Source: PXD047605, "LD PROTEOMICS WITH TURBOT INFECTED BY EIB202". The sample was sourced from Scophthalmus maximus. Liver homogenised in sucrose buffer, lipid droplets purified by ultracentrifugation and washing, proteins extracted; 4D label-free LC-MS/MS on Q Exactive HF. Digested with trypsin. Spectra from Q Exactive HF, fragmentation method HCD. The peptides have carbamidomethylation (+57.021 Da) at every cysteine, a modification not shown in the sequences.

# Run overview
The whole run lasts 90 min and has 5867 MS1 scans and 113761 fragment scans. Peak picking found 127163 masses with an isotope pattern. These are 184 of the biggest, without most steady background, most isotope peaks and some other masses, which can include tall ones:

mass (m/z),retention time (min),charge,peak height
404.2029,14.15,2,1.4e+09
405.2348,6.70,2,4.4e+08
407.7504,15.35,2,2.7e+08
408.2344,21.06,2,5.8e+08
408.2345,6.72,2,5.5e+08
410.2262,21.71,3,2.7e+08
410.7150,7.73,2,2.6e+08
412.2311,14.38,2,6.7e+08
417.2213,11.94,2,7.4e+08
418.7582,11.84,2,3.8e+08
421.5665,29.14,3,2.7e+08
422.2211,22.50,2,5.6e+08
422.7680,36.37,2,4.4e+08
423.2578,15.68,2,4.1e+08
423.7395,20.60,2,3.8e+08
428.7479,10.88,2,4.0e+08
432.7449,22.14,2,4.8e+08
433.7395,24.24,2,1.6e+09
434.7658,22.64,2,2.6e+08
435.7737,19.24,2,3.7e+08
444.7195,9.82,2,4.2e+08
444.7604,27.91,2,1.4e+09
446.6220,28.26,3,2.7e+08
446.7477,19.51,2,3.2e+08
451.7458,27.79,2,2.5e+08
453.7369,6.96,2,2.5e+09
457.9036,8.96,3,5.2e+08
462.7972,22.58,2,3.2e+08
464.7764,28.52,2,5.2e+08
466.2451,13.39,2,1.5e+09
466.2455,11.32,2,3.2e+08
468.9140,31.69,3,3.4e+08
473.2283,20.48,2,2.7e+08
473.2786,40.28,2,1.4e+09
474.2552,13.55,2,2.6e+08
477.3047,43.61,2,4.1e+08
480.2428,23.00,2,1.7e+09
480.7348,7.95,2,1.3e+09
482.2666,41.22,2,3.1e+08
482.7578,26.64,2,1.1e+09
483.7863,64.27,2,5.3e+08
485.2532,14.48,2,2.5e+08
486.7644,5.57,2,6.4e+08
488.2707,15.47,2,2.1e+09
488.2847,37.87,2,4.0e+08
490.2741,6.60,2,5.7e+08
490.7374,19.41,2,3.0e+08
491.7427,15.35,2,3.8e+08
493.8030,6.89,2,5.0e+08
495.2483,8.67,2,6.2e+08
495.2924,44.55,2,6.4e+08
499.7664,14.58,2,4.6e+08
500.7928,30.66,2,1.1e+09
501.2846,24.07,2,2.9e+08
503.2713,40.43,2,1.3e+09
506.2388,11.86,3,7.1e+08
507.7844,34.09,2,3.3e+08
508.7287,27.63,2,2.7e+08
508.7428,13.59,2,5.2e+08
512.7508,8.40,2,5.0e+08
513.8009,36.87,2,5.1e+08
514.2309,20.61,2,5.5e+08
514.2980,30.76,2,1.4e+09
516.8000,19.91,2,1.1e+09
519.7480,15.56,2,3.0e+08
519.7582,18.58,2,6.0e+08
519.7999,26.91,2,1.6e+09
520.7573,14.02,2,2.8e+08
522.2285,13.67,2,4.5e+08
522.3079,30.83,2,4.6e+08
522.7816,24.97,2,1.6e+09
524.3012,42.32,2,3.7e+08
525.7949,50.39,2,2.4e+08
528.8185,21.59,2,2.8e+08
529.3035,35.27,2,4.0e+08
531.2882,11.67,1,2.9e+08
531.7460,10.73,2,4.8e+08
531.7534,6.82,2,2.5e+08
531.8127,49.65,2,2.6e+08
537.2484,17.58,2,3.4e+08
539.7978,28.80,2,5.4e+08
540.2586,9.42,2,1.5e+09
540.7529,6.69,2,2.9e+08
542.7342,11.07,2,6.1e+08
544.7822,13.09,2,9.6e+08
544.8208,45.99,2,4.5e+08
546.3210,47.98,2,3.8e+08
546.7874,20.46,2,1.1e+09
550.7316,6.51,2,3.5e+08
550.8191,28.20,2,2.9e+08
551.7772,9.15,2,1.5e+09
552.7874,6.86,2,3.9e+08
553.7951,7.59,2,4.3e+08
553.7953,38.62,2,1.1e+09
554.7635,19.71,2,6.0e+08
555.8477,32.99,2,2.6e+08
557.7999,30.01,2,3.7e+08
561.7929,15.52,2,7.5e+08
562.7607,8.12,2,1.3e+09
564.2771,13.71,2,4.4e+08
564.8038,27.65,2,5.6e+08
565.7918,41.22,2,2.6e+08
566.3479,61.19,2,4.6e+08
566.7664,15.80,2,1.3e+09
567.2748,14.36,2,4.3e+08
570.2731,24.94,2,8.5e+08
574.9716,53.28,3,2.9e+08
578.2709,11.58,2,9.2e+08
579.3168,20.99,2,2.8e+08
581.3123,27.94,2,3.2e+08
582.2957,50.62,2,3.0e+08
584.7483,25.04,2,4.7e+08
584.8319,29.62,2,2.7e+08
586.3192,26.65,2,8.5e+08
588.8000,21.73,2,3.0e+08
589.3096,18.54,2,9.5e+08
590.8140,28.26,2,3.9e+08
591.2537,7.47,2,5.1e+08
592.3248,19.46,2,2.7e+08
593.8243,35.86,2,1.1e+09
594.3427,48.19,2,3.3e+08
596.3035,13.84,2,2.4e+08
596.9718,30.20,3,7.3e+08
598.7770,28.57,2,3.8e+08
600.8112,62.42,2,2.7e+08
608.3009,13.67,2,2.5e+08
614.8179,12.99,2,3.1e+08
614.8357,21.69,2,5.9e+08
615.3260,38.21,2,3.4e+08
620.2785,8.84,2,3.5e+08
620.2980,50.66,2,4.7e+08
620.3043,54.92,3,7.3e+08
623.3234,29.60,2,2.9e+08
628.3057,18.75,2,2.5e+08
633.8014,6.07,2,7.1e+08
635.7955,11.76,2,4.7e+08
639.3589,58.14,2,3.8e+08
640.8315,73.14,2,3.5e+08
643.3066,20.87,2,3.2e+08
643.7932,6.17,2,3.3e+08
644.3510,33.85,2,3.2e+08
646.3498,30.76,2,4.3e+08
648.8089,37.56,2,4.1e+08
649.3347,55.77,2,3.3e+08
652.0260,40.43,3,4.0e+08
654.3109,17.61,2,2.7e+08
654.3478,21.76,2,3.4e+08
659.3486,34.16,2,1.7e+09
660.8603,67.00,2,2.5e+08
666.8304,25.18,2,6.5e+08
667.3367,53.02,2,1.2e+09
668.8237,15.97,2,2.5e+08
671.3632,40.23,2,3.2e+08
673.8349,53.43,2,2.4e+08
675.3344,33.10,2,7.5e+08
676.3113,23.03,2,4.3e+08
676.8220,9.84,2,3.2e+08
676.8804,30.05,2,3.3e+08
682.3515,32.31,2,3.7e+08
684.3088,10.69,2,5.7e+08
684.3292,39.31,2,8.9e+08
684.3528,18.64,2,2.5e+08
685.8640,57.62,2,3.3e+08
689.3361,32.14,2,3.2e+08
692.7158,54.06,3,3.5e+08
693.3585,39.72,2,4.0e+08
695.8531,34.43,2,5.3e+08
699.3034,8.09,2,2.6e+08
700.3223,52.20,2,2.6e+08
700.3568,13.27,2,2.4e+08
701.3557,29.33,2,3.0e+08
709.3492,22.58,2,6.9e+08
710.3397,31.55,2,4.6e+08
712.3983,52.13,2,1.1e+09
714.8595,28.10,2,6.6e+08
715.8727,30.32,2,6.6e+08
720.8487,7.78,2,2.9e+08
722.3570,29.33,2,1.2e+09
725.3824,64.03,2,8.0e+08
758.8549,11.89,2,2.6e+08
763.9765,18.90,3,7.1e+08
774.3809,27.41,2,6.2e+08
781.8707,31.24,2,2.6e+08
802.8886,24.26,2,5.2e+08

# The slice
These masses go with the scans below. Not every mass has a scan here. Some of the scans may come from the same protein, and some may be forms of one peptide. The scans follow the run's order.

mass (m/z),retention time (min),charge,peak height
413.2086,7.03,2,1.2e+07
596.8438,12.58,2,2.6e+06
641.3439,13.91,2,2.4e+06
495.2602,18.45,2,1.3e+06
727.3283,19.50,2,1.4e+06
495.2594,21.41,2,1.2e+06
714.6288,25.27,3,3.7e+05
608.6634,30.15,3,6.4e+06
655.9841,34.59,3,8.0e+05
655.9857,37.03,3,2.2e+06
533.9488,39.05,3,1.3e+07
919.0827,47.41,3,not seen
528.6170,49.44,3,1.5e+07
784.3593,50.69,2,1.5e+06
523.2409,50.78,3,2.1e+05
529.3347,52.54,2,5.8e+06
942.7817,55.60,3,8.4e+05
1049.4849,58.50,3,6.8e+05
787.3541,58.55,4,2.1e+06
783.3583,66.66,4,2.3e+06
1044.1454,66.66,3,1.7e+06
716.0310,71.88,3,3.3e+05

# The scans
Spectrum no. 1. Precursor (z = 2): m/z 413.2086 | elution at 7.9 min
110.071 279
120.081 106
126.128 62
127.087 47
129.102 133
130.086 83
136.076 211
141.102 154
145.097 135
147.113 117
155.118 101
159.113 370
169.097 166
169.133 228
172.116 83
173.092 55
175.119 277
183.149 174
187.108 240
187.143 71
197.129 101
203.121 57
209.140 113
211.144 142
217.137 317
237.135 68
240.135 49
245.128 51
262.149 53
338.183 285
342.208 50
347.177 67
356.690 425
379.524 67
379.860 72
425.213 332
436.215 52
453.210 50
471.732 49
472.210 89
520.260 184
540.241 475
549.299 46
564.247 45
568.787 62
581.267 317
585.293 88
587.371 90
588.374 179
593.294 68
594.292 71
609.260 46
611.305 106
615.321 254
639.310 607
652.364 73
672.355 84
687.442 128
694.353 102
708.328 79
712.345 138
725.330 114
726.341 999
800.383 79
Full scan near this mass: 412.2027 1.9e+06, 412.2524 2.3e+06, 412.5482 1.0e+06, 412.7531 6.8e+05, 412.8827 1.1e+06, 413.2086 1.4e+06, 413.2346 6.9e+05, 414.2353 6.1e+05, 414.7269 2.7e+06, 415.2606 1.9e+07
Marked peaks:
| m/z | ion |
|---|---|
| 175.119 | y1 |
| 262.149 | y2 |
| 425.213 | y3 |
| 540.241 | y4 |
| 639.310 | y5 |
| 726.341 | y6 |
| 187.108 | b2 |
| 708.328 | y6-H2O |
| 169.097 | b2-H2O |
| 159.113 | a2 |
| 136.076 | Imm-Y |
Shortlist:
- VSVDYSR, 0.98
Source protein: Purine nucleoside phosphorylase (pnp4b, A0A8D3DLR0)

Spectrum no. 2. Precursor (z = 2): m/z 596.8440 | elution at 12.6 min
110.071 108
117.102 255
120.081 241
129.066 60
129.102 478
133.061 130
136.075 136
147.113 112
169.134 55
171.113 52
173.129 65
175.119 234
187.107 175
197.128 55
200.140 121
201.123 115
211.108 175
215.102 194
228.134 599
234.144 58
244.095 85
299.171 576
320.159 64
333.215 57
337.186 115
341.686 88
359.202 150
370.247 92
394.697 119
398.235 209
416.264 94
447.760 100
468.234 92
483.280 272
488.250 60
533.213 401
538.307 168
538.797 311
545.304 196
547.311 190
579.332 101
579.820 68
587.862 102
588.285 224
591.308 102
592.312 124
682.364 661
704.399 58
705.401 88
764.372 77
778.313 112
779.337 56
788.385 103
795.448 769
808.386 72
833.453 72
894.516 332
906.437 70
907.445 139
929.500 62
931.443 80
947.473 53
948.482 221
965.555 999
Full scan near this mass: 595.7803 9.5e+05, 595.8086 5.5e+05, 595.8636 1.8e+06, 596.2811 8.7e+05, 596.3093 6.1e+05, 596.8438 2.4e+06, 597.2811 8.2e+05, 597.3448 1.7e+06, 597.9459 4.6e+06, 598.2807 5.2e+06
Marked peaks:
| m/z | ion |
|---|---|
| 175.119 | y1 |
| 416.264 | y3 |
| 545.304 | y4 |
| 682.364 | y5 |
| 341.686 | y5 2+ |
| 795.448 | y6 |
| 894.516 | y7 |
| 447.760 | y7 2+ |
| 965.555 | y8 |
| 483.280 | y8 2+ |
| 547.311 | y9 2+ |
| 228.134 | b2 |
| 299.171 | b3 |
| 538.307 | y9-H2O 2+ |
| 538.797 | y9-NH3 2+ |
| 211.108 | b2-NH3 |
| 200.140 | a2 |
| 171.113 | internal AV |
| 110.071 | Imm-H |
Shortlist:
- VQAVIHEIQR, 0.99
Source protein: Cytochrome P450 2F2-like (LOC118315598, A0A8D3AQW5)

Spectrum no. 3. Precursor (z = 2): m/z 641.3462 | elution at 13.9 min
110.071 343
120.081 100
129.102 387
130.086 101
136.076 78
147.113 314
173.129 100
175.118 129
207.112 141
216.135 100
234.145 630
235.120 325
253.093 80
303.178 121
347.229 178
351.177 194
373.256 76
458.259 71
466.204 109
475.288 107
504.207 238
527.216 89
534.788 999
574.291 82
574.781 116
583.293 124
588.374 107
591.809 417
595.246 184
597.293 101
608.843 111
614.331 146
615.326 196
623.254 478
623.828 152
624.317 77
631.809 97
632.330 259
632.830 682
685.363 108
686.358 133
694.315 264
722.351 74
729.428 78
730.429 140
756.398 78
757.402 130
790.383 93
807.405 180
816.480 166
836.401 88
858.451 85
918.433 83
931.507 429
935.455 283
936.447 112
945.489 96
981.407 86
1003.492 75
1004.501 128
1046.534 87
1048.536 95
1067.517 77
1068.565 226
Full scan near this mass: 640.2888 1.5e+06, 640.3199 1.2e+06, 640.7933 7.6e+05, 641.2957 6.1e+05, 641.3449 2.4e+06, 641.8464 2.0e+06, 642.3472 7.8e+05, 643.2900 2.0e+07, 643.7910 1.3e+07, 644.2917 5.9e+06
Marked peaks:
| m/z | ion |
|---|---|
| 147.113 | y1 |
| 234.145 | y2 |
| 347.229 | y3 |
| 475.288 | y4 |
| 588.374 | y5 |
| 816.480 | y7 |
| 931.507 | y8 |
| 1068.565 | y9 |
| 534.788 | y9 2+ |
| 591.809 | y10 2+ |
| 351.177 | b3 |
| 466.204 | b4 |
| 595.246 | b5 |
| 694.315 | b6 |
| 807.405 | b7 |
| 935.455 | b8 |
| 1048.536 | b9 |
| 129.102 | y1-H2O |
| 130.086 | y1-NH3 |
| 216.135 | y2-H2O |
| 458.259 | y4-NH3 |
| 583.293 | y10-NH3 2+ |
| 918.433 | b8-NH3 |
| 632.830 | p-NH3 2+ |
| 253.093 | internal HD |
| 110.071 | Imm-H |
Shortlist:
- VNHDEVLQISK, 0.99
Source protein: Purine nucleoside phosphorylase (pnp4b, A0A8D3DLR0)

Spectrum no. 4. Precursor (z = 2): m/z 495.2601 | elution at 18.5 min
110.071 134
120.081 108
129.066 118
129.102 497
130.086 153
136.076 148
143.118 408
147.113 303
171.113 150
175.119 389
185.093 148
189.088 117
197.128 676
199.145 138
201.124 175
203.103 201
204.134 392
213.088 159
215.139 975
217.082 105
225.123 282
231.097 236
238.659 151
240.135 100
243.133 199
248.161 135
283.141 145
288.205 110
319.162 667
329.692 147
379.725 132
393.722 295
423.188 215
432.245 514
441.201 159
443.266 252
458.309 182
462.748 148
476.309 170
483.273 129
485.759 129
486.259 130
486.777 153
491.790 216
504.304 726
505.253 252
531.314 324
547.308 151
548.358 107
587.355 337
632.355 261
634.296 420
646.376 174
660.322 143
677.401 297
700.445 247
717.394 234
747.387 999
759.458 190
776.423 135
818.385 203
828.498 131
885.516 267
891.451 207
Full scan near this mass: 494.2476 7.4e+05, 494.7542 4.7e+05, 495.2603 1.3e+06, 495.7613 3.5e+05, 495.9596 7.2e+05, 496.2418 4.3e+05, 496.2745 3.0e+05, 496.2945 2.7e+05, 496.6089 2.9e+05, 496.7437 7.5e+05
Marked peaks:
| m/z | ion |
|---|---|
| 147.113 | y1 |
| 204.134 | y2 |
| 319.162 | y3 |
| 432.245 | y4 |
| 531.314 | y5 |
| 632.355 | y6 |
| 747.387 | y7 |
| 243.133 | b2 |
| 129.102 | y1-H2O |
| 130.086 | y1-NH3 |
| 225.123 | b2-H2O |
| 441.201 | b4-H2O |
| 215.139 | a2 |
| 486.259 | p-H2O 2+ |
Shortlist:
- EIDTVLDGK, 0.99
Source protein: Cytochrome P450 2F2-like (LOC118315598, A0A8D3AQW5)

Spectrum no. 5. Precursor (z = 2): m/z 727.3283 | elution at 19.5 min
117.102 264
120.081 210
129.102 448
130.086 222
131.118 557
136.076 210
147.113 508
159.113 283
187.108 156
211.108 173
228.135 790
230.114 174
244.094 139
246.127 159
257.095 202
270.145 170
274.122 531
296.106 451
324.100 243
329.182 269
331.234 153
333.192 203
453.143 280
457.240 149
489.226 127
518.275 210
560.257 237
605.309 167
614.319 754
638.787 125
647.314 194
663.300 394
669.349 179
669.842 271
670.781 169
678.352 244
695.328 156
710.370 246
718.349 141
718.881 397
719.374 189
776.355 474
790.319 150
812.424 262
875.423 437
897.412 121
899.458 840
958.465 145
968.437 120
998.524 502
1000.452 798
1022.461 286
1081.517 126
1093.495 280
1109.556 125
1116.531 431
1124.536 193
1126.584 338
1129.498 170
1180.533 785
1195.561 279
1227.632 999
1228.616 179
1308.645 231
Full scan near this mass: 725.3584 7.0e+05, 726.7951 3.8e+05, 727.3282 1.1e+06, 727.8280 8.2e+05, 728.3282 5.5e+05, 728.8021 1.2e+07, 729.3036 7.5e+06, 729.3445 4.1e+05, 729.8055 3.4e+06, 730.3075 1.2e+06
Marked peaks:
| m/z | ion |
|---|---|
| 147.113 | y1 |
| 333.192 | y2 |
| 518.275 | y4 |
| 647.314 | y5 |
| 776.355 | y6 |
| 875.423 | y7 |
| 1022.461 | y8 |
| 1093.495 | y9 |
| 1180.533 | y10 |
| 670.781 | y11 2+ |
| 274.122 | b2 |
| 129.102 | y1-H2O |
| 130.086 | y1-NH3 |
| 958.465 | y8-CH4SO |
| 1116.531 | y10-CH4SO |
| 638.787 | y11-CH4SO 2+ |
| 246.127 | a2 |
| 695.328 | p-CH4SO 2+ |
Shortlist:
- LCSAM(ox)VEEGQWK, 0.99
Source protein: Cytochrome P450 2F2-like (LOC118315598, A0A8D3AQW5)

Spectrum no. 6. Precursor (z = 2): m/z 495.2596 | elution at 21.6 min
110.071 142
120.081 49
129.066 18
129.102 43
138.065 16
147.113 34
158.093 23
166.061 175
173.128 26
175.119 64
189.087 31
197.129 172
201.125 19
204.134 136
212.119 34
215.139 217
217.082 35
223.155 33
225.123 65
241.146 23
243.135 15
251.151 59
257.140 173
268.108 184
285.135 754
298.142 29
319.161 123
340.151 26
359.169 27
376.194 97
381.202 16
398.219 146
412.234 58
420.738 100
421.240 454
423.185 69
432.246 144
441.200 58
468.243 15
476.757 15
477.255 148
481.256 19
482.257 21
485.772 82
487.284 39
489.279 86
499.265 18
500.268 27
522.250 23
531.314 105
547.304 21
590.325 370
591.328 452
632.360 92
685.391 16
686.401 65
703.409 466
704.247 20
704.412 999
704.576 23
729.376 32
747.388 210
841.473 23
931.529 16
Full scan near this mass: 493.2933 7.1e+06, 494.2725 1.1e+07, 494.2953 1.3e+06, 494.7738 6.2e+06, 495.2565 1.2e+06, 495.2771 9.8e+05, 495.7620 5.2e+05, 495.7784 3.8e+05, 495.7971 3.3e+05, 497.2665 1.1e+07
The same precursor as scan 4, but 3 min later. The peaks in common include scan 4's b2, y1, y2, y3, y4, y5, y6 and y7.
Marked peaks:
| m/z | ion |
|---|---|
| 147.113 | y1 |
| 204.134 | y2 |
| 319.161 | y3 |
| 432.246 | y4 |
| 531.314 | y5 |
| 632.360 | y6 |
| 747.388 | y7 |
| 243.135 | b2 |
| 129.102 | y1-H2O |
| 729.376 | y7-H2O |
| 225.123 | b2-H2O |
| 340.151 | b3-H2O |
| 441.200 | b4-H2O |
| 215.139 | a2 |
Shortlist:
- EIDTVLDGK, 0.99
Source protein: Cytochrome P450 2F2-like (LOC118315598, A0A8D3AQW5)
Apparently also in the isolation window: FHLTIGGSR [z=2] - y1 175.119, b2 285.135, y4 376.194, b3 398.219, y5 489.279, b4 499.265, y6 590.325, y7 703.409

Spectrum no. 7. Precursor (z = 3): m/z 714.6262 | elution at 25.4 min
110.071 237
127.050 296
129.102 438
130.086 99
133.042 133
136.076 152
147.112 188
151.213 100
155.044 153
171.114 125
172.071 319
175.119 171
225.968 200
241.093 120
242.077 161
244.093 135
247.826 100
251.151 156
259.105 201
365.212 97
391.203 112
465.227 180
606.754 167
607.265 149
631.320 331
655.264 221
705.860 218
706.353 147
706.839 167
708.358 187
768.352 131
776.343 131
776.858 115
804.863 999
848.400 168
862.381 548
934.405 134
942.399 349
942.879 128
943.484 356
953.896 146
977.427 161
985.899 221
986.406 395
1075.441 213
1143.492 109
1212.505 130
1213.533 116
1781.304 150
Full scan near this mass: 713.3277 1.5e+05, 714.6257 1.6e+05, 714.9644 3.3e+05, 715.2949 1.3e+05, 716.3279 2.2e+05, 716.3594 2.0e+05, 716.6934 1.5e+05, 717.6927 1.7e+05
Marked peaks:
| m/z | ion |
|---|---|
| 147.112 | y1 |
| 655.264 | y6 |
| 768.352 | y7 |
| 1075.441 | y9 |
| 1212.505 | y10 |
| 606.754 | y10 2+ |
| 776.343 | y13 2+ |
| 804.863 | y14 2+ |
| 862.381 | y15 2+ |
| 942.399 | y16 2+ |
| 985.899 | y17 2+ |
| 172.071 | b2 |
| 259.105 | b3 |
| 129.102 | y1-H2O |
| 130.086 | y1-NH3 |
| 155.044 | b2-NH3 |
| 241.093 | b3-H2O |
| 242.077 | b3-NH3 |
| 251.151 | internal LH |
| 110.071 | Imm-H |
| 133.042 | Imm-C(cam) |
| 986.406 | y17 2+ isotope |
Shortlist:
- GNSCDGPELHCFICSSSSK, 0.99
Source protein: Purine nucleoside phosphorylase (pnp4b, A0A8D3DLR0)

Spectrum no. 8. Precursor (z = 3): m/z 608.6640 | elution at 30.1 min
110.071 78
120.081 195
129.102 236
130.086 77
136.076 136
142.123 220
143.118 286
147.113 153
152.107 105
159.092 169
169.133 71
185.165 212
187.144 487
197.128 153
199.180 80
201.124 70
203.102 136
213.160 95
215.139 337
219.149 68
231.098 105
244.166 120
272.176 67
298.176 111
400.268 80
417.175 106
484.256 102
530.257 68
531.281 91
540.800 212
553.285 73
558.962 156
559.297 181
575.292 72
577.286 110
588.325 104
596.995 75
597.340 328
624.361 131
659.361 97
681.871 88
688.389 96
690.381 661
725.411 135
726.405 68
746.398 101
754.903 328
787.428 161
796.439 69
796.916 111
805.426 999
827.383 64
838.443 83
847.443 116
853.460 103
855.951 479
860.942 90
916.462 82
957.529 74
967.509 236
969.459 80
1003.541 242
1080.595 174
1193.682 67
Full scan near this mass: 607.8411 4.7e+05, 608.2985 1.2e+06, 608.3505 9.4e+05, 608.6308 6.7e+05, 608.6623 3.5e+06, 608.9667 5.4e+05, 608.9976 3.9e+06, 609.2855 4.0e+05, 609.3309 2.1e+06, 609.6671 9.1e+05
Marked peaks:
| m/z | ion |
|---|---|
| 147.113 | y1 |
| 244.166 | y2 |
| 400.268 | y3 |
| 624.361 | y5 |
| 725.411 | y6 |
| 853.460 | y7 |
| 967.509 | y8 |
| 484.256 | y8 2+ |
| 1080.595 | y9 |
| 540.800 | y9 2+ |
| 1193.682 | y10 |
| 597.340 | y10 2+ |
| 690.381 | y11 2+ |
| 754.903 | y12 2+ |
| 805.426 | y13 2+ |
| 855.951 | y14 2+ |
| 215.139 | b2 |
| 129.102 | y1-H2O |
| 130.086 | y1-NH3 |
| 681.871 | y11-NH3 2+ |
| 746.398 | y12-NH3 2+ |
| 796.916 | y13-NH3 2+ |
| 847.443 | y14-NH3 2+ |
| 197.128 | b2-H2O |
| 298.176 | b3-H2O |
| 187.144 | a2 |
| 203.102 | internal TT |
| 231.098 | internal TE |
| 417.175 | internal TEW |
| 110.071 | Imm-H |
| 159.092 | Imm-W |
Shortlist:
- LTTEWLLNQTSHRPK, 0.99
Source protein: Purine nucleoside phosphorylase (pnp4b, A0A8D3DLR0)
Apparently also in the isolation window: ADLEQAWVQR [z=2] - y4 588.325, y5 659.361, y6 787.428, y7 916.462

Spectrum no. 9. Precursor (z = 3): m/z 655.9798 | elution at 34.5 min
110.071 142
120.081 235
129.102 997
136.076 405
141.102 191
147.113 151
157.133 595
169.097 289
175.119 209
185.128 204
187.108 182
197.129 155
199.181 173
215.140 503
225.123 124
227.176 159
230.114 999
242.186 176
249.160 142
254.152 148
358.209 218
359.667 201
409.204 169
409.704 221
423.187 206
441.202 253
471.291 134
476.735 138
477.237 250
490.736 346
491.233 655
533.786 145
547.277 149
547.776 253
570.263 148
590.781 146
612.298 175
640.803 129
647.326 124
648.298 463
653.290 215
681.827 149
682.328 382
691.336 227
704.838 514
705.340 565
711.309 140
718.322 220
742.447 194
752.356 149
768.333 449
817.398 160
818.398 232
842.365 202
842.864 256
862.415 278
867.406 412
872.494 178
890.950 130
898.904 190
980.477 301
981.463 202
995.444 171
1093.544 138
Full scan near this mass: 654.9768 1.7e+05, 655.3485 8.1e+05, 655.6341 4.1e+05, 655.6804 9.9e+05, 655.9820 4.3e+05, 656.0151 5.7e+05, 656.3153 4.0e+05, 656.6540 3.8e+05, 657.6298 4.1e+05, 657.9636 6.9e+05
Marked peaks:
| m/z | ion |
|---|---|
| 175.119 | y1 |
| 653.290 | y5 |
| 752.356 | y6 |
| 995.444 | y8 |
| 590.781 | y10 2+ |
| 648.298 | y11 2+ |
| 704.838 | y12 2+ |
| 862.415 | y15 2+ |
| 225.123 | b2-H2O |
| 441.202 | b4-H2O |
| 215.140 | a2 |
| 120.081 | Imm-F |
| 705.340 | y12 2+ isotope |
Shortlist:
- EIDTVLDGKDQVSFEDR, 0.90
Source protein: Cytochrome P450 2F2-like (LOC118315598, A0A8D3AQW5)

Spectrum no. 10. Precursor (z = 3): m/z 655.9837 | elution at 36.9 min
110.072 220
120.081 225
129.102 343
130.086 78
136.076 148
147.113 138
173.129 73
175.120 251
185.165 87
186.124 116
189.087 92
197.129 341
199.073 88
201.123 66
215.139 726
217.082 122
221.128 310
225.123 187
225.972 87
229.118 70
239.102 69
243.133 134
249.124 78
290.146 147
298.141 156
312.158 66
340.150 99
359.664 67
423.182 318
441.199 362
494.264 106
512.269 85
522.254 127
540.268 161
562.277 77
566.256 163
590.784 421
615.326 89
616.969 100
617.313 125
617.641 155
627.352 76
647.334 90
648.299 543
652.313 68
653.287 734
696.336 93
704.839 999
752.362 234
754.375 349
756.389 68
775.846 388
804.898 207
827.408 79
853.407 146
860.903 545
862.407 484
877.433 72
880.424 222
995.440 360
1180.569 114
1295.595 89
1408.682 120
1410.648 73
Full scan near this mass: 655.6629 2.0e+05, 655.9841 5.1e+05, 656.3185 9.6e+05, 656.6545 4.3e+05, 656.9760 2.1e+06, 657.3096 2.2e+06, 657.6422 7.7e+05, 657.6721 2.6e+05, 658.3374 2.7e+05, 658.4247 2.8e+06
Same precursor as scan 9, but 2 min later. The peaks in common include scan 9's y1, y5, y6, y8, y10 2+, y11 2+, y12 2+ and y15 2+.
Marked peaks:
| m/z | ion |
|---|---|
| 175.120 | y1 |
| 290.146 | y2 |
| 566.256 | y4 |
| 653.287 | y5 |
| 752.362 | y6 |
| 880.424 | y7 |
| 995.440 | y8 |
| 562.277 | y9 2+ |
| 1180.569 | y10 |
| 590.784 | y10 2+ |
| 1295.595 | y11 |
| 648.299 | y11 2+ |
| 1408.682 | y12 |
| 704.839 | y12 2+ |
| 754.375 | y13 2+ |
| 804.898 | y14 2+ |
| 862.407 | y15 2+ |
| 243.133 | b2 |
| 696.336 | y12-NH3 2+ |
| 853.407 | y15-H2O 2+ |
| 225.123 | b2-H2O |
| 340.150 | b3-H2O |
| 441.199 | b4-H2O |
| 540.268 | b5-H2O |
| 215.139 | a2 |
| 173.129 | internal TV-CO |
| 186.124 | internal GK |
| 189.087 | internal DT-CO |
| 199.073 | internal DT-H2O |
| 201.123 | internal TV |
| 217.082 | internal DT |
| 229.118 | internal ID |
| 120.081 | Imm-F |
Shortlist:
- EIDTVLDGKDQVSFEDR, 0.99
Source protein: Cytochrome P450 2F2-like (LOC118315598, A0A8D3AQW5)

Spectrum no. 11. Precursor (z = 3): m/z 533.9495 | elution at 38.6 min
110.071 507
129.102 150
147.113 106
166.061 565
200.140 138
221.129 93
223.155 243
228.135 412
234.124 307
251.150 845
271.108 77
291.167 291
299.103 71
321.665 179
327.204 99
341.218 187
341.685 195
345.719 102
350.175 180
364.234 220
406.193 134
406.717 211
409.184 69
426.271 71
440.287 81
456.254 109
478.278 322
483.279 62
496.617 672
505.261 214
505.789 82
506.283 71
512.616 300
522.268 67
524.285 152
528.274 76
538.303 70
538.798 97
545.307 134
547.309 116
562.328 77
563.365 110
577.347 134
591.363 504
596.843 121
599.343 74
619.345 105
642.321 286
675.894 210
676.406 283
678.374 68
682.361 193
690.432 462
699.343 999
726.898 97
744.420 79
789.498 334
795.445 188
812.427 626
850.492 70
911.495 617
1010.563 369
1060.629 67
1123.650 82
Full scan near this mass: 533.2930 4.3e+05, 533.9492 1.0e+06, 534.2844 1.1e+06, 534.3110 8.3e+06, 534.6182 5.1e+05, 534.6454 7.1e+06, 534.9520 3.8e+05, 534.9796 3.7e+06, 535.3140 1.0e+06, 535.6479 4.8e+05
Relative to scan 2, the neutral mass is about 407.15 Da heavier. Shared peaks include that scan's y4, y5, y5 2+, y6, y8 2+ and y9 2+.
Marked peaks:
| m/z | ion |
|---|---|
| 545.307 | y4 |
| 682.361 | y5 |
| 341.685 | y5 2+ |
| 795.445 | y6 |
| 483.279 | y8 2+ |
| 547.309 | y9 2+ |
| 596.843 | y10 2+ |
| 678.374 | y11 2+ |
| 726.898 | y12 2+ |
| 528.274 | b9 2+ |
| 538.303 | y9-H2O 2+ |
| 538.798 | y9-NH3 2+ |
| 642.321 | b6-CH4SO |
| 512.616 | p-CH4SO 3+ |
| 110.071 | Imm-H |
Shortlist:
- M(ox)PYVQAVIHEIQR, 0.90
Source protein: Cytochrome P450 2F2-like (LOC118315598, A0A8D3AQW5)

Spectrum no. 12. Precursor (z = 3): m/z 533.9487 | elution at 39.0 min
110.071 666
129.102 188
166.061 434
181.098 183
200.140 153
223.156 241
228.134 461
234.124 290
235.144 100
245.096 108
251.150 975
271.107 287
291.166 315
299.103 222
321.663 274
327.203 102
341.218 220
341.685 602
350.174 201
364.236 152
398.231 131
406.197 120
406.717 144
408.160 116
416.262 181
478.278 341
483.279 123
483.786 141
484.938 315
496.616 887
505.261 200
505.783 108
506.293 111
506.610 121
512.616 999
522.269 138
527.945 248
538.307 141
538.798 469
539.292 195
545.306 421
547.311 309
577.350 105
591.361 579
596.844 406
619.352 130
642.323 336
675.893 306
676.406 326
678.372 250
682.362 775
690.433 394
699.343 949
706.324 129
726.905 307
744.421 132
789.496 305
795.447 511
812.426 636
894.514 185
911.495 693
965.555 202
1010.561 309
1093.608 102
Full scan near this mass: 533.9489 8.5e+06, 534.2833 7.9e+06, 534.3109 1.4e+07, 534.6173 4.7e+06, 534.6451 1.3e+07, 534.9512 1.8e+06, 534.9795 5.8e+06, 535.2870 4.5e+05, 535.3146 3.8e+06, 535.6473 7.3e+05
Same precursor as scan 11 and at about the same time. Recurring here: that scan's y5, y5 2+, y6, y8 2+, y9 2+, y10 2+, y11 2+ and y12 2+.
Marked peaks:
| m/z | ion |
|---|---|
| 416.262 | y3 |
| 545.306 | y4 |
| 682.362 | y5 |
| 341.685 | y5 2+ |
| 795.447 | y6 |
| 398.231 | y6 2+ |
| 894.514 | y7 |
| 965.555 | y8 |
| 483.279 | y8 2+ |
| 1093.608 | y9 |
| 547.311 | y9 2+ |
| 596.844 | y10 2+ |
| 678.372 | y11 2+ |
| 726.905 | y12 2+ |
| 484.938 | y12 3+ |
| 245.096 | b2 |
| 408.160 | b3 |
| 706.324 | b6 |
| 538.307 | y9-H2O 2+ |
| 538.798 | y9-NH3 2+ |
| 181.098 | b2-CH4SO |
| 642.323 | b6-CH4SO |
| 512.616 | p-CH4SO 3+ |
| 527.945 | p-H2O 3+ |
| 110.071 | Imm-H |
Shortlist:
- M(ox)PYVQAVIHEIQR, 0.99
Source protein: Cytochrome P450 2F2-like (LOC118315598, A0A8D3AQW5)

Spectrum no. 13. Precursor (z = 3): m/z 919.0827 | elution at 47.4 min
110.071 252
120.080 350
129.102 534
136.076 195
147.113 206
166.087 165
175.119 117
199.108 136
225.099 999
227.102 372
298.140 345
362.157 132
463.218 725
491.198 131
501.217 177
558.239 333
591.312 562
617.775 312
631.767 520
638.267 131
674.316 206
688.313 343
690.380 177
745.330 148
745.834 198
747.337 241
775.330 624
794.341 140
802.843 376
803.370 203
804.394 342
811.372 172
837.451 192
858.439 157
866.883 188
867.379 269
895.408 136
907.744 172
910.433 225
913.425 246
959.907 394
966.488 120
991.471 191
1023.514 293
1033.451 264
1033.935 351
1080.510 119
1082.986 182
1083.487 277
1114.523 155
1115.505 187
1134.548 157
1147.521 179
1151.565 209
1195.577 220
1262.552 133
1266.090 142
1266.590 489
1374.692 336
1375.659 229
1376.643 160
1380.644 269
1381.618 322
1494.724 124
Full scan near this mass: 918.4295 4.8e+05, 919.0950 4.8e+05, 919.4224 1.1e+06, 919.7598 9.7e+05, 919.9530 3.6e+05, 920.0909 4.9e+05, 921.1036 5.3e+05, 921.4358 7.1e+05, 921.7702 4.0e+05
Marked peaks:
| m/z | ion |
|---|---|
| 166.087 | y1 |
| 463.218 | y4 |
| 591.312 | y5 |
| 690.380 | y6 |
| 837.451 | y7 |
| 966.488 | y8 |
| 1023.514 | y9 |
| 1151.565 | y10 |
| 1266.590 | y11 |
| 1380.644 | y12 |
| 1266.090 | y21 2+ |
| 225.099 | b2 |
| 362.157 | b3 |
| 491.198 | b4 |
| 638.267 | b5 |
| 775.330 | b6 |
| 501.217 | b8 2+ |
| 558.239 | b9 2+ |
| 1262.552 | b10 |
| 631.767 | b10 2+ |
| 688.313 | b11 2+ |
| 745.330 | b12 2+ |
| 802.843 | b13 2+ |
| 866.883 | b14 2+ |
| 959.907 | b16 2+ |
| 1033.451 | b17 2+ |
| 1082.986 | b18 2+ |
| 1134.548 | y10-NH3 |
| 794.341 | b13-NH3 2+ |
| 913.425 | p-NH3 3+ |
| 199.108 | internal PE-CO |
| 227.102 | internal PE |
| 298.140 | internal PEA |
| 110.071 | Imm-H |
| 120.080 | Imm-F |
| 745.834 | b12 2+ isotope |
| 867.379 | b14 2+ isotope |
| 1083.487 | b18 2+ isotope |
Shortlist:
- SHHEFHPENFLNDQGEFVKPEAF, 0.90
Source protein: Cytochrome P450 2F2-like (LOC118315598, A0A8D3AQW5)

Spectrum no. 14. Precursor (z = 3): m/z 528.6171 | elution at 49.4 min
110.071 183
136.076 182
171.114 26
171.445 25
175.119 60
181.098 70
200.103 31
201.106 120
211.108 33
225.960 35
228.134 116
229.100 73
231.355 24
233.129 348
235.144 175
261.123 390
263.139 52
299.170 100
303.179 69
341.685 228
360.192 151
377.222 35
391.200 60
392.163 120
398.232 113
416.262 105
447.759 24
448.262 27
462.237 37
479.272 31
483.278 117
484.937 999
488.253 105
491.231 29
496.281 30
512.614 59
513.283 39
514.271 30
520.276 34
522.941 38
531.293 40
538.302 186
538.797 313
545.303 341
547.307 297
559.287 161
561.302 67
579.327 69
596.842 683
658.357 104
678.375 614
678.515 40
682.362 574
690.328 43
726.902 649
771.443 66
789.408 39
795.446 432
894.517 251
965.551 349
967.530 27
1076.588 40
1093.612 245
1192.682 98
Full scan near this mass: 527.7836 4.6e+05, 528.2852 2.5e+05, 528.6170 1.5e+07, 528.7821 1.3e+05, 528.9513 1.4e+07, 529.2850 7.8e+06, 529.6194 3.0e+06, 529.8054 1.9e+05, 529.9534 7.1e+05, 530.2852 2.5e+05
Relative to scan 12, this peptide measures about 15.99 Da lighter. The peaks in common include scan 12's y8, y8 2+, y9, y9 2+, y10 2+, y11 2+, y12 2+ and y12 3+. Moved by the same mass: that scan's b2 to 229.100, b3 to 392.163, b6 to 690.328.
Marked peaks:
| m/z | ion |
|---|---|
| 175.119 | y1 |
| 303.179 | y2 |
| 416.262 | y3 |
| 545.303 | y4 |
| 682.362 | y5 |
| 341.685 | y5 2+ |
| 795.446 | y6 |
| 398.232 | y6 2+ |
| 894.517 | y7 |
| 447.759 | y7 2+ |
| 965.551 | y8 |
| 483.278 | y8 2+ |
| 1093.612 | y9 |
| 547.307 | y9 2+ |
| 1192.682 | y10 |
| 596.842 | y10 2+ |
| 678.375 | y11 2+ |
| 726.902 | y12 2+ |
| 484.937 | y12 3+ |
| 229.100 | b2 |
| 392.163 | b3 |
| 491.231 | b4 |
| 690.328 | b6 |
| 520.276 | b9 2+ |
| 1076.588 | y9-NH3 |
| 538.302 | y9-H2O 2+ |
| 538.797 | y9-NH3 2+ |
| 201.106 | a2 |
| 522.941 | p-NH3 3+ |
| 171.114 | internal AV |
| 200.103 | internal QA |
| 228.134 | internal VQ |
| 233.129 | internal PY-CO |
| 235.144 | internal YV-CO |
| 261.123 | internal PY |
| 263.139 | internal YV |
| 299.170 | internal VQA |
| 360.192 | internal PYV |
| 391.200 | internal YVQ |
| 462.237 | internal YVQA |
| 488.253 | internal PYVQ |
| 559.287 | internal PYVQA |
| 658.357 | internal PYVQAV |
| 110.071 | Imm-H |
| 136.076 | Imm-Y |
| 448.262 | y7 2+ isotope |
Shortlist:
- MPYVQAVIHEIQR, 0.99
Source protein: Cytochrome P450 2F2-like (LOC118315598, A0A8D3AQW5)

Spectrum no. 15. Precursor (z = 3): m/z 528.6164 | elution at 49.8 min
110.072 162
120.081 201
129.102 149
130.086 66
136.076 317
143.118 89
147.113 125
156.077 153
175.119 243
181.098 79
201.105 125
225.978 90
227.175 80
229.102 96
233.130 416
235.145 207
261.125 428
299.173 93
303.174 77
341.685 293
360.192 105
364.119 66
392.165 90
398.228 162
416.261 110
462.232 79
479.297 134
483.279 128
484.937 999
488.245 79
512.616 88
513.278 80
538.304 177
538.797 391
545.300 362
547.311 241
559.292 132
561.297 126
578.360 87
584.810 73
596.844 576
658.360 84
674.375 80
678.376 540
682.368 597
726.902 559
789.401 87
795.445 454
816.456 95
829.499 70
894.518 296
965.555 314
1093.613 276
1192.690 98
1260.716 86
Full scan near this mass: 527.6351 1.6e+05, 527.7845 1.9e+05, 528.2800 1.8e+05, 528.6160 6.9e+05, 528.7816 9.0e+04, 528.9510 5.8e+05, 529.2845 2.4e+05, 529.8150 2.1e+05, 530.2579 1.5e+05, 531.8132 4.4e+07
Same precursor as scan 14 and at about the same time. Recurring here: scan 14's y8 2+, y9, y9 2+, y10, y10 2+, y11 2+, y12 2+ and y12 3+.
Marked peaks:
| m/z | ion |
|---|---|
| 175.119 | y1 |
| 303.174 | y2 |
| 416.261 | y3 |
| 545.300 | y4 |
| 682.368 | y5 |
| 341.685 | y5 2+ |
| 795.445 | y6 |
| 398.228 | y6 2+ |
| 894.518 | y7 |
| 965.555 | y8 |
| 483.279 | y8 2+ |
| 1093.613 | y9 |
| 547.311 | y9 2+ |
| 1192.690 | y10 |
| 596.844 | y10 2+ |
| 678.376 | y11 2+ |
| 726.902 | y12 2+ |
| 484.937 | y12 3+ |
| 229.102 | b2 |
| 392.165 | b3 |
| 789.401 | b7 |
| 538.304 | y9-H2O 2+ |
| 538.797 | y9-NH3 2+ |
| 201.105 | a2 |
| 233.130 | internal PY-CO |
| 261.125 | internal PY |
| 299.173 | internal VQA |
| 360.192 | internal PYV |
| 462.232 | internal YVQA |
| 559.292 | internal PYVQA |
| 658.360 | internal PYVQAV |
| 110.072 | Imm-H |
| 136.076 | Imm-Y |
Shortlist:
- MPYVQAVIHEIQR, 0.99
Source protein: Cytochrome P450 2F2-like (LOC118315598, A0A8D3AQW5)

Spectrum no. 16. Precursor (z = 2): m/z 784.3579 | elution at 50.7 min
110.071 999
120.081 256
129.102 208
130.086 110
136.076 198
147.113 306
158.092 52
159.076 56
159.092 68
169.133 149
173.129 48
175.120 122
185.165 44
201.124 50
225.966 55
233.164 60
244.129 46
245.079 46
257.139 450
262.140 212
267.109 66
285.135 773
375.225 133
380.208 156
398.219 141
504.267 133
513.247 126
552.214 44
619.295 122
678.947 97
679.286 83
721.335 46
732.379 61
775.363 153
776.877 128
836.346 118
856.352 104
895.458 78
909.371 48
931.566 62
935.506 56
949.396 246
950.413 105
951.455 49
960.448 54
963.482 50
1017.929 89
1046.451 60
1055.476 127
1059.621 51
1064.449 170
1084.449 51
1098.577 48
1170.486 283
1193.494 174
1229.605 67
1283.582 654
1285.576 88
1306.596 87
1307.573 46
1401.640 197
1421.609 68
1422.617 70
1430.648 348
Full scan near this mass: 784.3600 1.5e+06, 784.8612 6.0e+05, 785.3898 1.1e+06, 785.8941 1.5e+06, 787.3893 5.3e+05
Marked peaks:
| m/z | ion |
|---|---|
| 147.113 | y1 |
| 262.140 | y2 |
| 375.225 | y3 |
| 504.267 | y4 |
| 619.295 | y5 |
| 732.379 | y6 |
| 1055.476 | y8 |
| 1170.486 | y9 |
| 1283.582 | y10 |
| 1430.648 | y11 |
| 285.135 | b2 |
| 398.219 | b3 |
| 513.247 | b4 |
| 836.346 | b6 |
| 1064.449 | b8 |
| 1193.494 | b9 |
| 1306.596 | b10 |
| 1421.609 | b11 |
| 129.102 | y1-H2O |
| 130.086 | y1-NH3 |
| 244.129 | y2-H2O |
| 380.208 | b3-H2O |
| 1046.451 | b8-H2O |
| 257.139 | a2 |
| 775.363 | p-H2O 2+ |
| 245.079 | internal DE |
| 552.214 | internal IDCY |
| 110.071 | Imm-H |
| 120.081 | Imm-F |
| 136.076 | Imm-Y |
| 1422.617 | b11 isotope |
Shortlist:
- HFIDCYLDELDK, 0.99
Source protein: Cytochrome P450 2F2-like (LOC118315598, A0A8D3AQW5)

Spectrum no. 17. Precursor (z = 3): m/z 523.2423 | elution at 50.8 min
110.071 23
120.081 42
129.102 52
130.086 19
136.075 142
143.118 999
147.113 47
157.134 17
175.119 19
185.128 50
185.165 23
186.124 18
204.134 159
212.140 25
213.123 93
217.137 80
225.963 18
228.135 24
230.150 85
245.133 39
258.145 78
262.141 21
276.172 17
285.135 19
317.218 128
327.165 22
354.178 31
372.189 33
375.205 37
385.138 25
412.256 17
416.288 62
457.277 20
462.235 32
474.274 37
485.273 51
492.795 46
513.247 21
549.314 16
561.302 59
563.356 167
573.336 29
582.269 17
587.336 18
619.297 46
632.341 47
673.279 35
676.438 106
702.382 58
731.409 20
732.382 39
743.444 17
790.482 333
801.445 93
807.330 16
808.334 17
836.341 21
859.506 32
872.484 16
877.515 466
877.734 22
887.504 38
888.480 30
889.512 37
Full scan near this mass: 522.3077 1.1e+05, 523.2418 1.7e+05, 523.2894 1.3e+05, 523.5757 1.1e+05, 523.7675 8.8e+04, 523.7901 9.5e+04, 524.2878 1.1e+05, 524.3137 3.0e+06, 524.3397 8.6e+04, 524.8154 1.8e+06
Same neutral mass as scan 16, in a different charge state and at about the same time. Recurring here: that scan's b2, b4, b6, y1, y2, y5 and y6.
Marked peaks:
| m/z | ion |
|---|---|
| 147.113 | y1 |
| 262.141 | y2 |
| 619.297 | y5 |
| 732.382 | y6 |
| 285.135 | b2 |
| 513.247 | b4 |
| 673.279 | b5 |
| 836.341 | b6 |
| 129.102 | y1-H2O |
| 130.086 | y1-NH3 |
| 110.071 | Imm-H |
| 120.081 | Imm-F |
| 136.075 | Imm-Y |
Shortlist:
- HFIDCYLDELDK, 0.90
Source protein: Cytochrome P450 2F2-like (LOC118315598, A0A8D3AQW5)

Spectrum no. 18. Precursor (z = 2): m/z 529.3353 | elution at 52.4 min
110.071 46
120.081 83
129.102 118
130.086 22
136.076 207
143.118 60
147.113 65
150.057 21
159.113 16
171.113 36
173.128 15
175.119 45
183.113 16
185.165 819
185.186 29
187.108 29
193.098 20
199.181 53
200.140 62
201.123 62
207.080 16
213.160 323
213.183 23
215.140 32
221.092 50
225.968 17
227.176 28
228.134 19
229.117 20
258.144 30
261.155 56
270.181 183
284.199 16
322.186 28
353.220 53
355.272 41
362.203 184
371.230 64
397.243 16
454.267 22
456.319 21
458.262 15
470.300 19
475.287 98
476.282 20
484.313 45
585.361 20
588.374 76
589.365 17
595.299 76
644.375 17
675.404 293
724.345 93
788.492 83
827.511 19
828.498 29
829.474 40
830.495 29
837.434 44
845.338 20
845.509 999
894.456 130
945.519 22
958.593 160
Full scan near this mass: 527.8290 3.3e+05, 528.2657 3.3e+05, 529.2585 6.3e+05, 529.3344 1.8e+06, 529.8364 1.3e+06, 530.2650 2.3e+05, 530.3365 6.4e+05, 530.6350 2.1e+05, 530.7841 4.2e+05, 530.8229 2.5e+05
Marked peaks:
| m/z | ion |
|---|---|
| 147.113 | y1 |
| 261.155 | y2 |
| 362.203 | y3 |
| 475.287 | y4 |
| 588.374 | y5 |
| 675.404 | y6 |
| 788.492 | y7 |
| 845.509 | y8 |
| 958.593 | y9 |
| 213.160 | b2 |
| 270.181 | b3 |
| 470.300 | b5 |
| 129.102 | y1-H2O |
| 130.086 | y1-NH3 |
| 458.262 | y4-NH3 |
| 185.165 | a2 |
| 143.118 | internal LG-CO |
| 171.113 | internal LG |
| 173.128 | internal LS-CO |
| 183.113 | internal LS-H2O |
| 199.181 | internal LI-CO |
| 201.123 | internal LS |
| 215.140 | internal IT |
| 227.176 | internal LI |
| 258.144 | internal GLS |
| 284.199 | internal LGL |
| 371.230 | internal LGLS |
Shortlist:
- VLGLSLITNK, 0.99
Source protein: Purine nucleoside phosphorylase (pnp4b, A0A8D3DLR0)

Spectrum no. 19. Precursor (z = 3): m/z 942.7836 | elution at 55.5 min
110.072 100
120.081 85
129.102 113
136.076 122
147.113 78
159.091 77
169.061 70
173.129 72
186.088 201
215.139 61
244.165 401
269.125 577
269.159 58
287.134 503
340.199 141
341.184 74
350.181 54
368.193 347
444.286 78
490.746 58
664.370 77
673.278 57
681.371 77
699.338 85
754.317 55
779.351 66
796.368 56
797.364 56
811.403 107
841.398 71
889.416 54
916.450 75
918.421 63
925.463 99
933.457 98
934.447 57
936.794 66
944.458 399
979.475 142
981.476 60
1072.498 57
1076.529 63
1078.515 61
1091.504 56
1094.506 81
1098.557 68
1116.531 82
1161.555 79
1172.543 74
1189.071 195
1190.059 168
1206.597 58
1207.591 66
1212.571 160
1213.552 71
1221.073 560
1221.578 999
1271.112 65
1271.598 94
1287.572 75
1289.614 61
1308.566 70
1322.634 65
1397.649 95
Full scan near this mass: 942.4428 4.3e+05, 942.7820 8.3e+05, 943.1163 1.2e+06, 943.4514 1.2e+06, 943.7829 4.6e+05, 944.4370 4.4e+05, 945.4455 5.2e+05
Marked peaks:
| m/z | ion |
|---|---|
| 147.113 | y1 |
| 244.165 | y2 |
| 444.286 | y4 |
| 664.370 | y6 |
| 811.403 | y7 |
| 1072.498 | y18 2+ |
| 1172.543 | y20 2+ |
| 1221.073 | y21 2+ |
| 186.088 | b2 |
| 287.134 | b3 |
| 129.102 | y1-H2O |
| 1189.071 | y21-CH4SO 2+ |
| 1212.571 | y21-NH3 2+ |
| 169.061 | b2-NH3 |
| 269.125 | b3-H2O |
| 368.193 | b4-H2O |
| 936.794 | p-H2O 3+ |
| 681.371 | internal PLSVFH |
| 110.072 | Imm-H |
| 120.081 | Imm-F |
| 136.076 | Imm-Y |
| 1221.578 | y21 2+ isotope |
Shortlist:
- ANTVPLSVFHCTTEDTELM(ox)GYSIPK, 0.90
Source protein: Cytochrome P450 2F2-like (LOC118315598, A0A8D3AQW5)

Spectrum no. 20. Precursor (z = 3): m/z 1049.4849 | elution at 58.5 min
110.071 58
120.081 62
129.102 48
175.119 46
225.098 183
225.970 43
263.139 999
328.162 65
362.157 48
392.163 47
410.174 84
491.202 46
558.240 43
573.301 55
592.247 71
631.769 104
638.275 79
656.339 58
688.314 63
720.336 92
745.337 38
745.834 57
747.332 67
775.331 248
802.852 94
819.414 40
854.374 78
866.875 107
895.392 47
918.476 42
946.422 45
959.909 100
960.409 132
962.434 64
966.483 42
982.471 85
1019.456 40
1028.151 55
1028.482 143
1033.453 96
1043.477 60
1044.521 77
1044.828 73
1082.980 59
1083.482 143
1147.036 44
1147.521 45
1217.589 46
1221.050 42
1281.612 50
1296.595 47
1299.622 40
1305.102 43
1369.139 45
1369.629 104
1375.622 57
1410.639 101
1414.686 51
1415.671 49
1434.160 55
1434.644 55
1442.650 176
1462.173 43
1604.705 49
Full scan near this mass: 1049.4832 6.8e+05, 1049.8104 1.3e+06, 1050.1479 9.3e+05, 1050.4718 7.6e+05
Compared with scan 13, the neutral mass is about 391.21 Da heavier. Recurring here: scan 13's b10 2+, b11 2+, b12 2+, b13 2+, b14 2+, b16 2+, b17 2+ and b18 2+.
Marked peaks:
| m/z | ion |
|---|---|
| 263.139 | y2 |
| 410.174 | y3 |
| 854.374 | y7 |
| 982.471 | y8 |
| 1414.686 | y12 |
| 225.098 | b2 |
| 362.157 | b3 |
| 491.202 | b4 |
| 638.275 | b5 |
| 775.331 | b6 |
| 558.240 | b9 2+ |
| 631.769 | b10 2+ |
| 1375.622 | b11 |
| 688.314 | b11 2+ |
| 745.337 | b12 2+ |
| 1604.705 | b13 |
| 802.852 | b13 2+ |
| 866.875 | b14 2+ |
| 895.392 | b15 2+ |
| 959.909 | b16 2+ |
| 1033.453 | b17 2+ |
| 1082.980 | b18 2+ |
| 1147.036 | b19 2+ |
| 1369.139 | b23 2+ |
| 1442.650 | b24 2+ |
| 392.163 | y3-H2O |
| 918.476 | y8-CH4SO |
| 747.332 | a6 |
| 1028.151 | p-CH4SO 3+ |
| 1043.477 | p-H2O 3+ |
| 592.247 | internal PEAFM(ox) |
| 110.071 | Imm-H |
| 120.081 | Imm-F |
| 745.834 | b12 2+ isotope |
| 960.409 | b16 2+ isotope |
| 1028.482 | p-CH4SO 3+ isotope |
| 1083.482 | b18 2+ isotope |
| 1369.629 | b23 2+ isotope |
Shortlist:
- SHHEFHPENFLNDQGEFVKPEAFM(ox)PF, 0.90
Source protein: Cytochrome P450 2F2-like (LOC118315598, A0A8D3AQW5)

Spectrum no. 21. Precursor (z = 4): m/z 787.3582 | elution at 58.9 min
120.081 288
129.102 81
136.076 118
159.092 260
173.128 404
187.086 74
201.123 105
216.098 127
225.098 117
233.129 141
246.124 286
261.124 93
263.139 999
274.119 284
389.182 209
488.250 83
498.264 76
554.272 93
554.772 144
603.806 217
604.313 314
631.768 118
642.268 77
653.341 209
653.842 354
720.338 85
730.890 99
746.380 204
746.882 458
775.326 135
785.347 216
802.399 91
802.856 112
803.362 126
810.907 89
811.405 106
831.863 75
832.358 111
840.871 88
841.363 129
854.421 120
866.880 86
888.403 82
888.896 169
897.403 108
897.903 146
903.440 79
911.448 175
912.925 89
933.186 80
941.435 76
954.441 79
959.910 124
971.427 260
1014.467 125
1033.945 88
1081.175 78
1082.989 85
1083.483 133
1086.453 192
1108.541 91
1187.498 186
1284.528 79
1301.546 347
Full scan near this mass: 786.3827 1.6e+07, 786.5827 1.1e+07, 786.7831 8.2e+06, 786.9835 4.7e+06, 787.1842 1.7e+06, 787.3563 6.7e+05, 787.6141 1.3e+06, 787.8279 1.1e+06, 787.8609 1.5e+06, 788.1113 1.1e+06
Same neutral mass as scan 20, in a different charge state and at about the same time. The peaks in common include scan 20's b2, b6, b10 2+, b13 2+, b14 2+, b16 2+, b18 2+ and y2.
Marked peaks:
| m/z | ion |
|---|---|
| 263.139 | y2 |
| 225.098 | b2 |
| 775.326 | b6 |
| 631.768 | b10 2+ |
| 802.856 | b13 2+ |
| 866.880 | b14 2+ |
| 959.910 | b16 2+ |
| 1082.989 | b18 2+ |
| 120.081 | Imm-F |
| 803.362 | b13 2+ isotope |
| 1083.483 | b18 2+ isotope |
Shortlist:
- SHHEFHPENFLNDQGEFVKPEAFM(ox)PF, 0.85
- something unlisted, 0.15
Source protein: Cytochrome P450 2F2-like (LOC118315598, A0A8D3AQW5)

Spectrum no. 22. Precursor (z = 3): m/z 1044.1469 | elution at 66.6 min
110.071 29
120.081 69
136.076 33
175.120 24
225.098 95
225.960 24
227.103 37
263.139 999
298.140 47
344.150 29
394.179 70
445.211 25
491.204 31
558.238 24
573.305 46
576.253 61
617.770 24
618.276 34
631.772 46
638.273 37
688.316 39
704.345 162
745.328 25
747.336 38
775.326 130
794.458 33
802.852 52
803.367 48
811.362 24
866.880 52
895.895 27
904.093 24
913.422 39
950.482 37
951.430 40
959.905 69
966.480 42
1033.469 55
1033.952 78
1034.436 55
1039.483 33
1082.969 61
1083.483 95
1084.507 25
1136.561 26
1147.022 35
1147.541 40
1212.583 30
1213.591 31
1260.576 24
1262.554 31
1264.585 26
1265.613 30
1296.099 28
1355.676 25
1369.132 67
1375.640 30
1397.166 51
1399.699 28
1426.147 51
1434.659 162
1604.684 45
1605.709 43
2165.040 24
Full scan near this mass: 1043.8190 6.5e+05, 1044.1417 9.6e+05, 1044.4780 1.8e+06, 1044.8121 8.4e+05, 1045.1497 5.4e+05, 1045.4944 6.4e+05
Relative to scan 21, this peptide measures about 15.98 Da lighter. Recurring here: scan 21's b2, b6, b10 2+, b13 2+, b14 2+, b16 2+, b18 2+ and y2.
Marked peaks:
| m/z | ion |
|---|---|
| 263.139 | y2 |
| 394.179 | y3 |
| 966.480 | y8 |
| 225.098 | b2 |
| 491.204 | b4 |
| 638.273 | b5 |
| 775.326 | b6 |
| 558.238 | b9 2+ |
| 1262.554 | b10 |
| 631.772 | b10 2+ |
| 1375.640 | b11 |
| 688.316 | b11 2+ |
| 745.328 | b12 2+ |
| 1604.684 | b13 |
| 802.852 | b13 2+ |
| 866.880 | b14 2+ |
| 959.905 | b16 2+ |
| 1082.969 | b18 2+ |
| 1147.022 | b19 2+ |
| 1369.132 | b23 2+ |
| 1434.659 | b24 2+ |
| 344.150 | b3-H2O |
| 1426.147 | b24-NH3 2+ |
| 747.336 | a6 |
| 227.103 | internal PE |
| 298.140 | internal PEA |
| 445.211 | internal PEAF |
| 576.253 | internal PEAFM |
| 110.071 | Imm-H |
| 120.081 | Imm-F |
Shortlist:
- SHHEFHPENFLNDQGEFVKPEAFMPF, 0.99
Source protein: Cytochrome P450 2F2-like (LOC118315598, A0A8D3AQW5)

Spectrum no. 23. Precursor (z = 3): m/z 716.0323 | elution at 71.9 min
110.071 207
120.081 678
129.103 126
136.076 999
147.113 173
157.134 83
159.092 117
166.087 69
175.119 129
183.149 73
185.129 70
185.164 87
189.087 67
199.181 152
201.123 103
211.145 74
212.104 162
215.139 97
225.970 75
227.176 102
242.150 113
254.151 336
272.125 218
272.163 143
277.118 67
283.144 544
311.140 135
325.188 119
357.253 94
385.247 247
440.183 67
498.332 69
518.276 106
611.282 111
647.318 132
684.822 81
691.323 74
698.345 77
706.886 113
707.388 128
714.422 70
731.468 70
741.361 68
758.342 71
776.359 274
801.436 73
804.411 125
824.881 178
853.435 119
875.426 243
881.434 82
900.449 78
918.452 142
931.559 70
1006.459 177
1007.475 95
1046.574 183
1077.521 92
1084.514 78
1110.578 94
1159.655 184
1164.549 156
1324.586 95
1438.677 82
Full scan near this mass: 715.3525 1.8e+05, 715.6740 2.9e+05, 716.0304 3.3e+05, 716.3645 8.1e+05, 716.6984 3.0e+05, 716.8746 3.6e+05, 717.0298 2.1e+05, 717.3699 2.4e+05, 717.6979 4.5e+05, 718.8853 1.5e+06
Compared with scan 5, this peptide measures about 692.43 Da heavier. Shared peaks include that scan's y1, y4, y5, y6 and y7.
Marked peaks:
| m/z | ion |
|---|---|
| 147.113 | y1 |
| 518.276 | y4 |
| 647.318 | y5 |
| 776.359 | y6 |
| 875.426 | y7 |
| 1006.459 | y8 |
| 1077.521 | y9 |
| 1164.549 | y10 |
| 1324.586 | y11 |
| 824.881 | y14 2+ |
| 881.434 | y15 2+ |
| 272.163 | b3 |
| 385.247 | b4 |
| 498.332 | b5 |
| 129.103 | y1-H2O |
| 758.342 | y6-H2O |
| 254.151 | b3-H2O |
| 357.253 | a4 |
| 325.188 | internal IPN |
| 159.092 | Imm-W |
Shortlist:
- GTIIIPNLCSAMVEEGQWK, 0.90
Source protein: Cytochrome P450 2F2-like (LOC118315598, A0A8D3AQW5)

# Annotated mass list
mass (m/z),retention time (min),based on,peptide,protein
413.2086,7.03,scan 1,VSVDYSR,pnp4b
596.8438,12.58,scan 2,VQAVIHEIQR,Cytochrome P450 2F2-like (A0A8D3AQW5)
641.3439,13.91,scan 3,VNHDEVLQISK,pnp4b
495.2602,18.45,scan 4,EIDTVLDGK,Cytochrome P450 2F2-like (A0A8D3AQW5)
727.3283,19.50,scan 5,LCSAM(ox)VEEGQWK,Cytochrome P450 2F2-like (A0A8D3AQW5)
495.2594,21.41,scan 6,EIDTVLDGK,Cytochrome P450 2F2-like (A0A8D3AQW5)
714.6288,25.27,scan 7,GNSCDGPELHCFICSSSSK,pnp4b
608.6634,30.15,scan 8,LTTEWLLNQTSHRPK,pnp4b
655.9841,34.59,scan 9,EIDTVLDGKDQVSFEDR,Cytochrome P450 2F2-like (A0A8D3AQW5)
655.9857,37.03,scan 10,EIDTVLDGKDQVSFEDR,Cytochrome P450 2F2-like (A0A8D3AQW5)
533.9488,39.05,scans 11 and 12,M(ox)PYVQAVIHEIQR,Cytochrome P450 2F2-like (A0A8D3AQW5)
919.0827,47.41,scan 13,SHHEFHPENFLNDQGEFVKPEAF,Cytochrome P450 2F2-like (A0A8D3AQW5)
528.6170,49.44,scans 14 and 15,MPYVQAVIHEIQR,Cytochrome P450 2F2-like (A0A8D3AQW5)
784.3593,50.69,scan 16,HFIDCYLDELDK,Cytochrome P450 2F2-like (A0A8D3AQW5)
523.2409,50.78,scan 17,HFIDCYLDELDK,Cytochrome P450 2F2-like (A0A8D3AQW5)
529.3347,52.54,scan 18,VLGLSLITNK,pnp4b
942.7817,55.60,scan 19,ANTVPLSVFHCTTEDTELM(ox)GYSIPK,Cytochrome P450 2F2-like (A0A8D3AQW5)
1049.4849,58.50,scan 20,SHHEFHPENFLNDQGEFVKPEAFM(ox)PF,Cytochrome P450 2F2-like (A0A8D3AQW5)
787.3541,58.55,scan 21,SHHEFHPENFLNDQGEFVKPEAFM(ox)PF,Cytochrome P450 2F2-like (A0A8D3AQW5)
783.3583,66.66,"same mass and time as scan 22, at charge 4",SHHEFHPENFLNDQGEFVKPEAFMPF,Cytochrome P450 2F2-like (A0A8D3AQW5)
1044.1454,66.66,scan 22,SHHEFHPENFLNDQGEFVKPEAFMPF,Cytochrome P450 2F2-like (A0A8D3AQW5)
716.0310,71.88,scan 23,GTIIIPNLCSAMVEEGQWK,Cytochrome P450 2F2-like (A0A8D3AQW5)

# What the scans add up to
- Scans 1, 3, 7, 8 and 18: 5 peptides of Purine nucleoside phosphorylase (pnp4b, A0A8D3DLR0). These scans cover residues 6-24, 42-56, 265-281 and 285-295 of its 320 residues.
- Scans 2, 4, 5, 6, 9, 10, 11, 12, 13, 14, 15, 16, 17, 19, 20, 21, 22 and 23: 10 peptides of Cytochrome P450 2F2-like (LOC118315598, A0A8D3AQW5). These scans cover residues 264-275, 327-343, 346-358 and 360-429 of its 506 residues.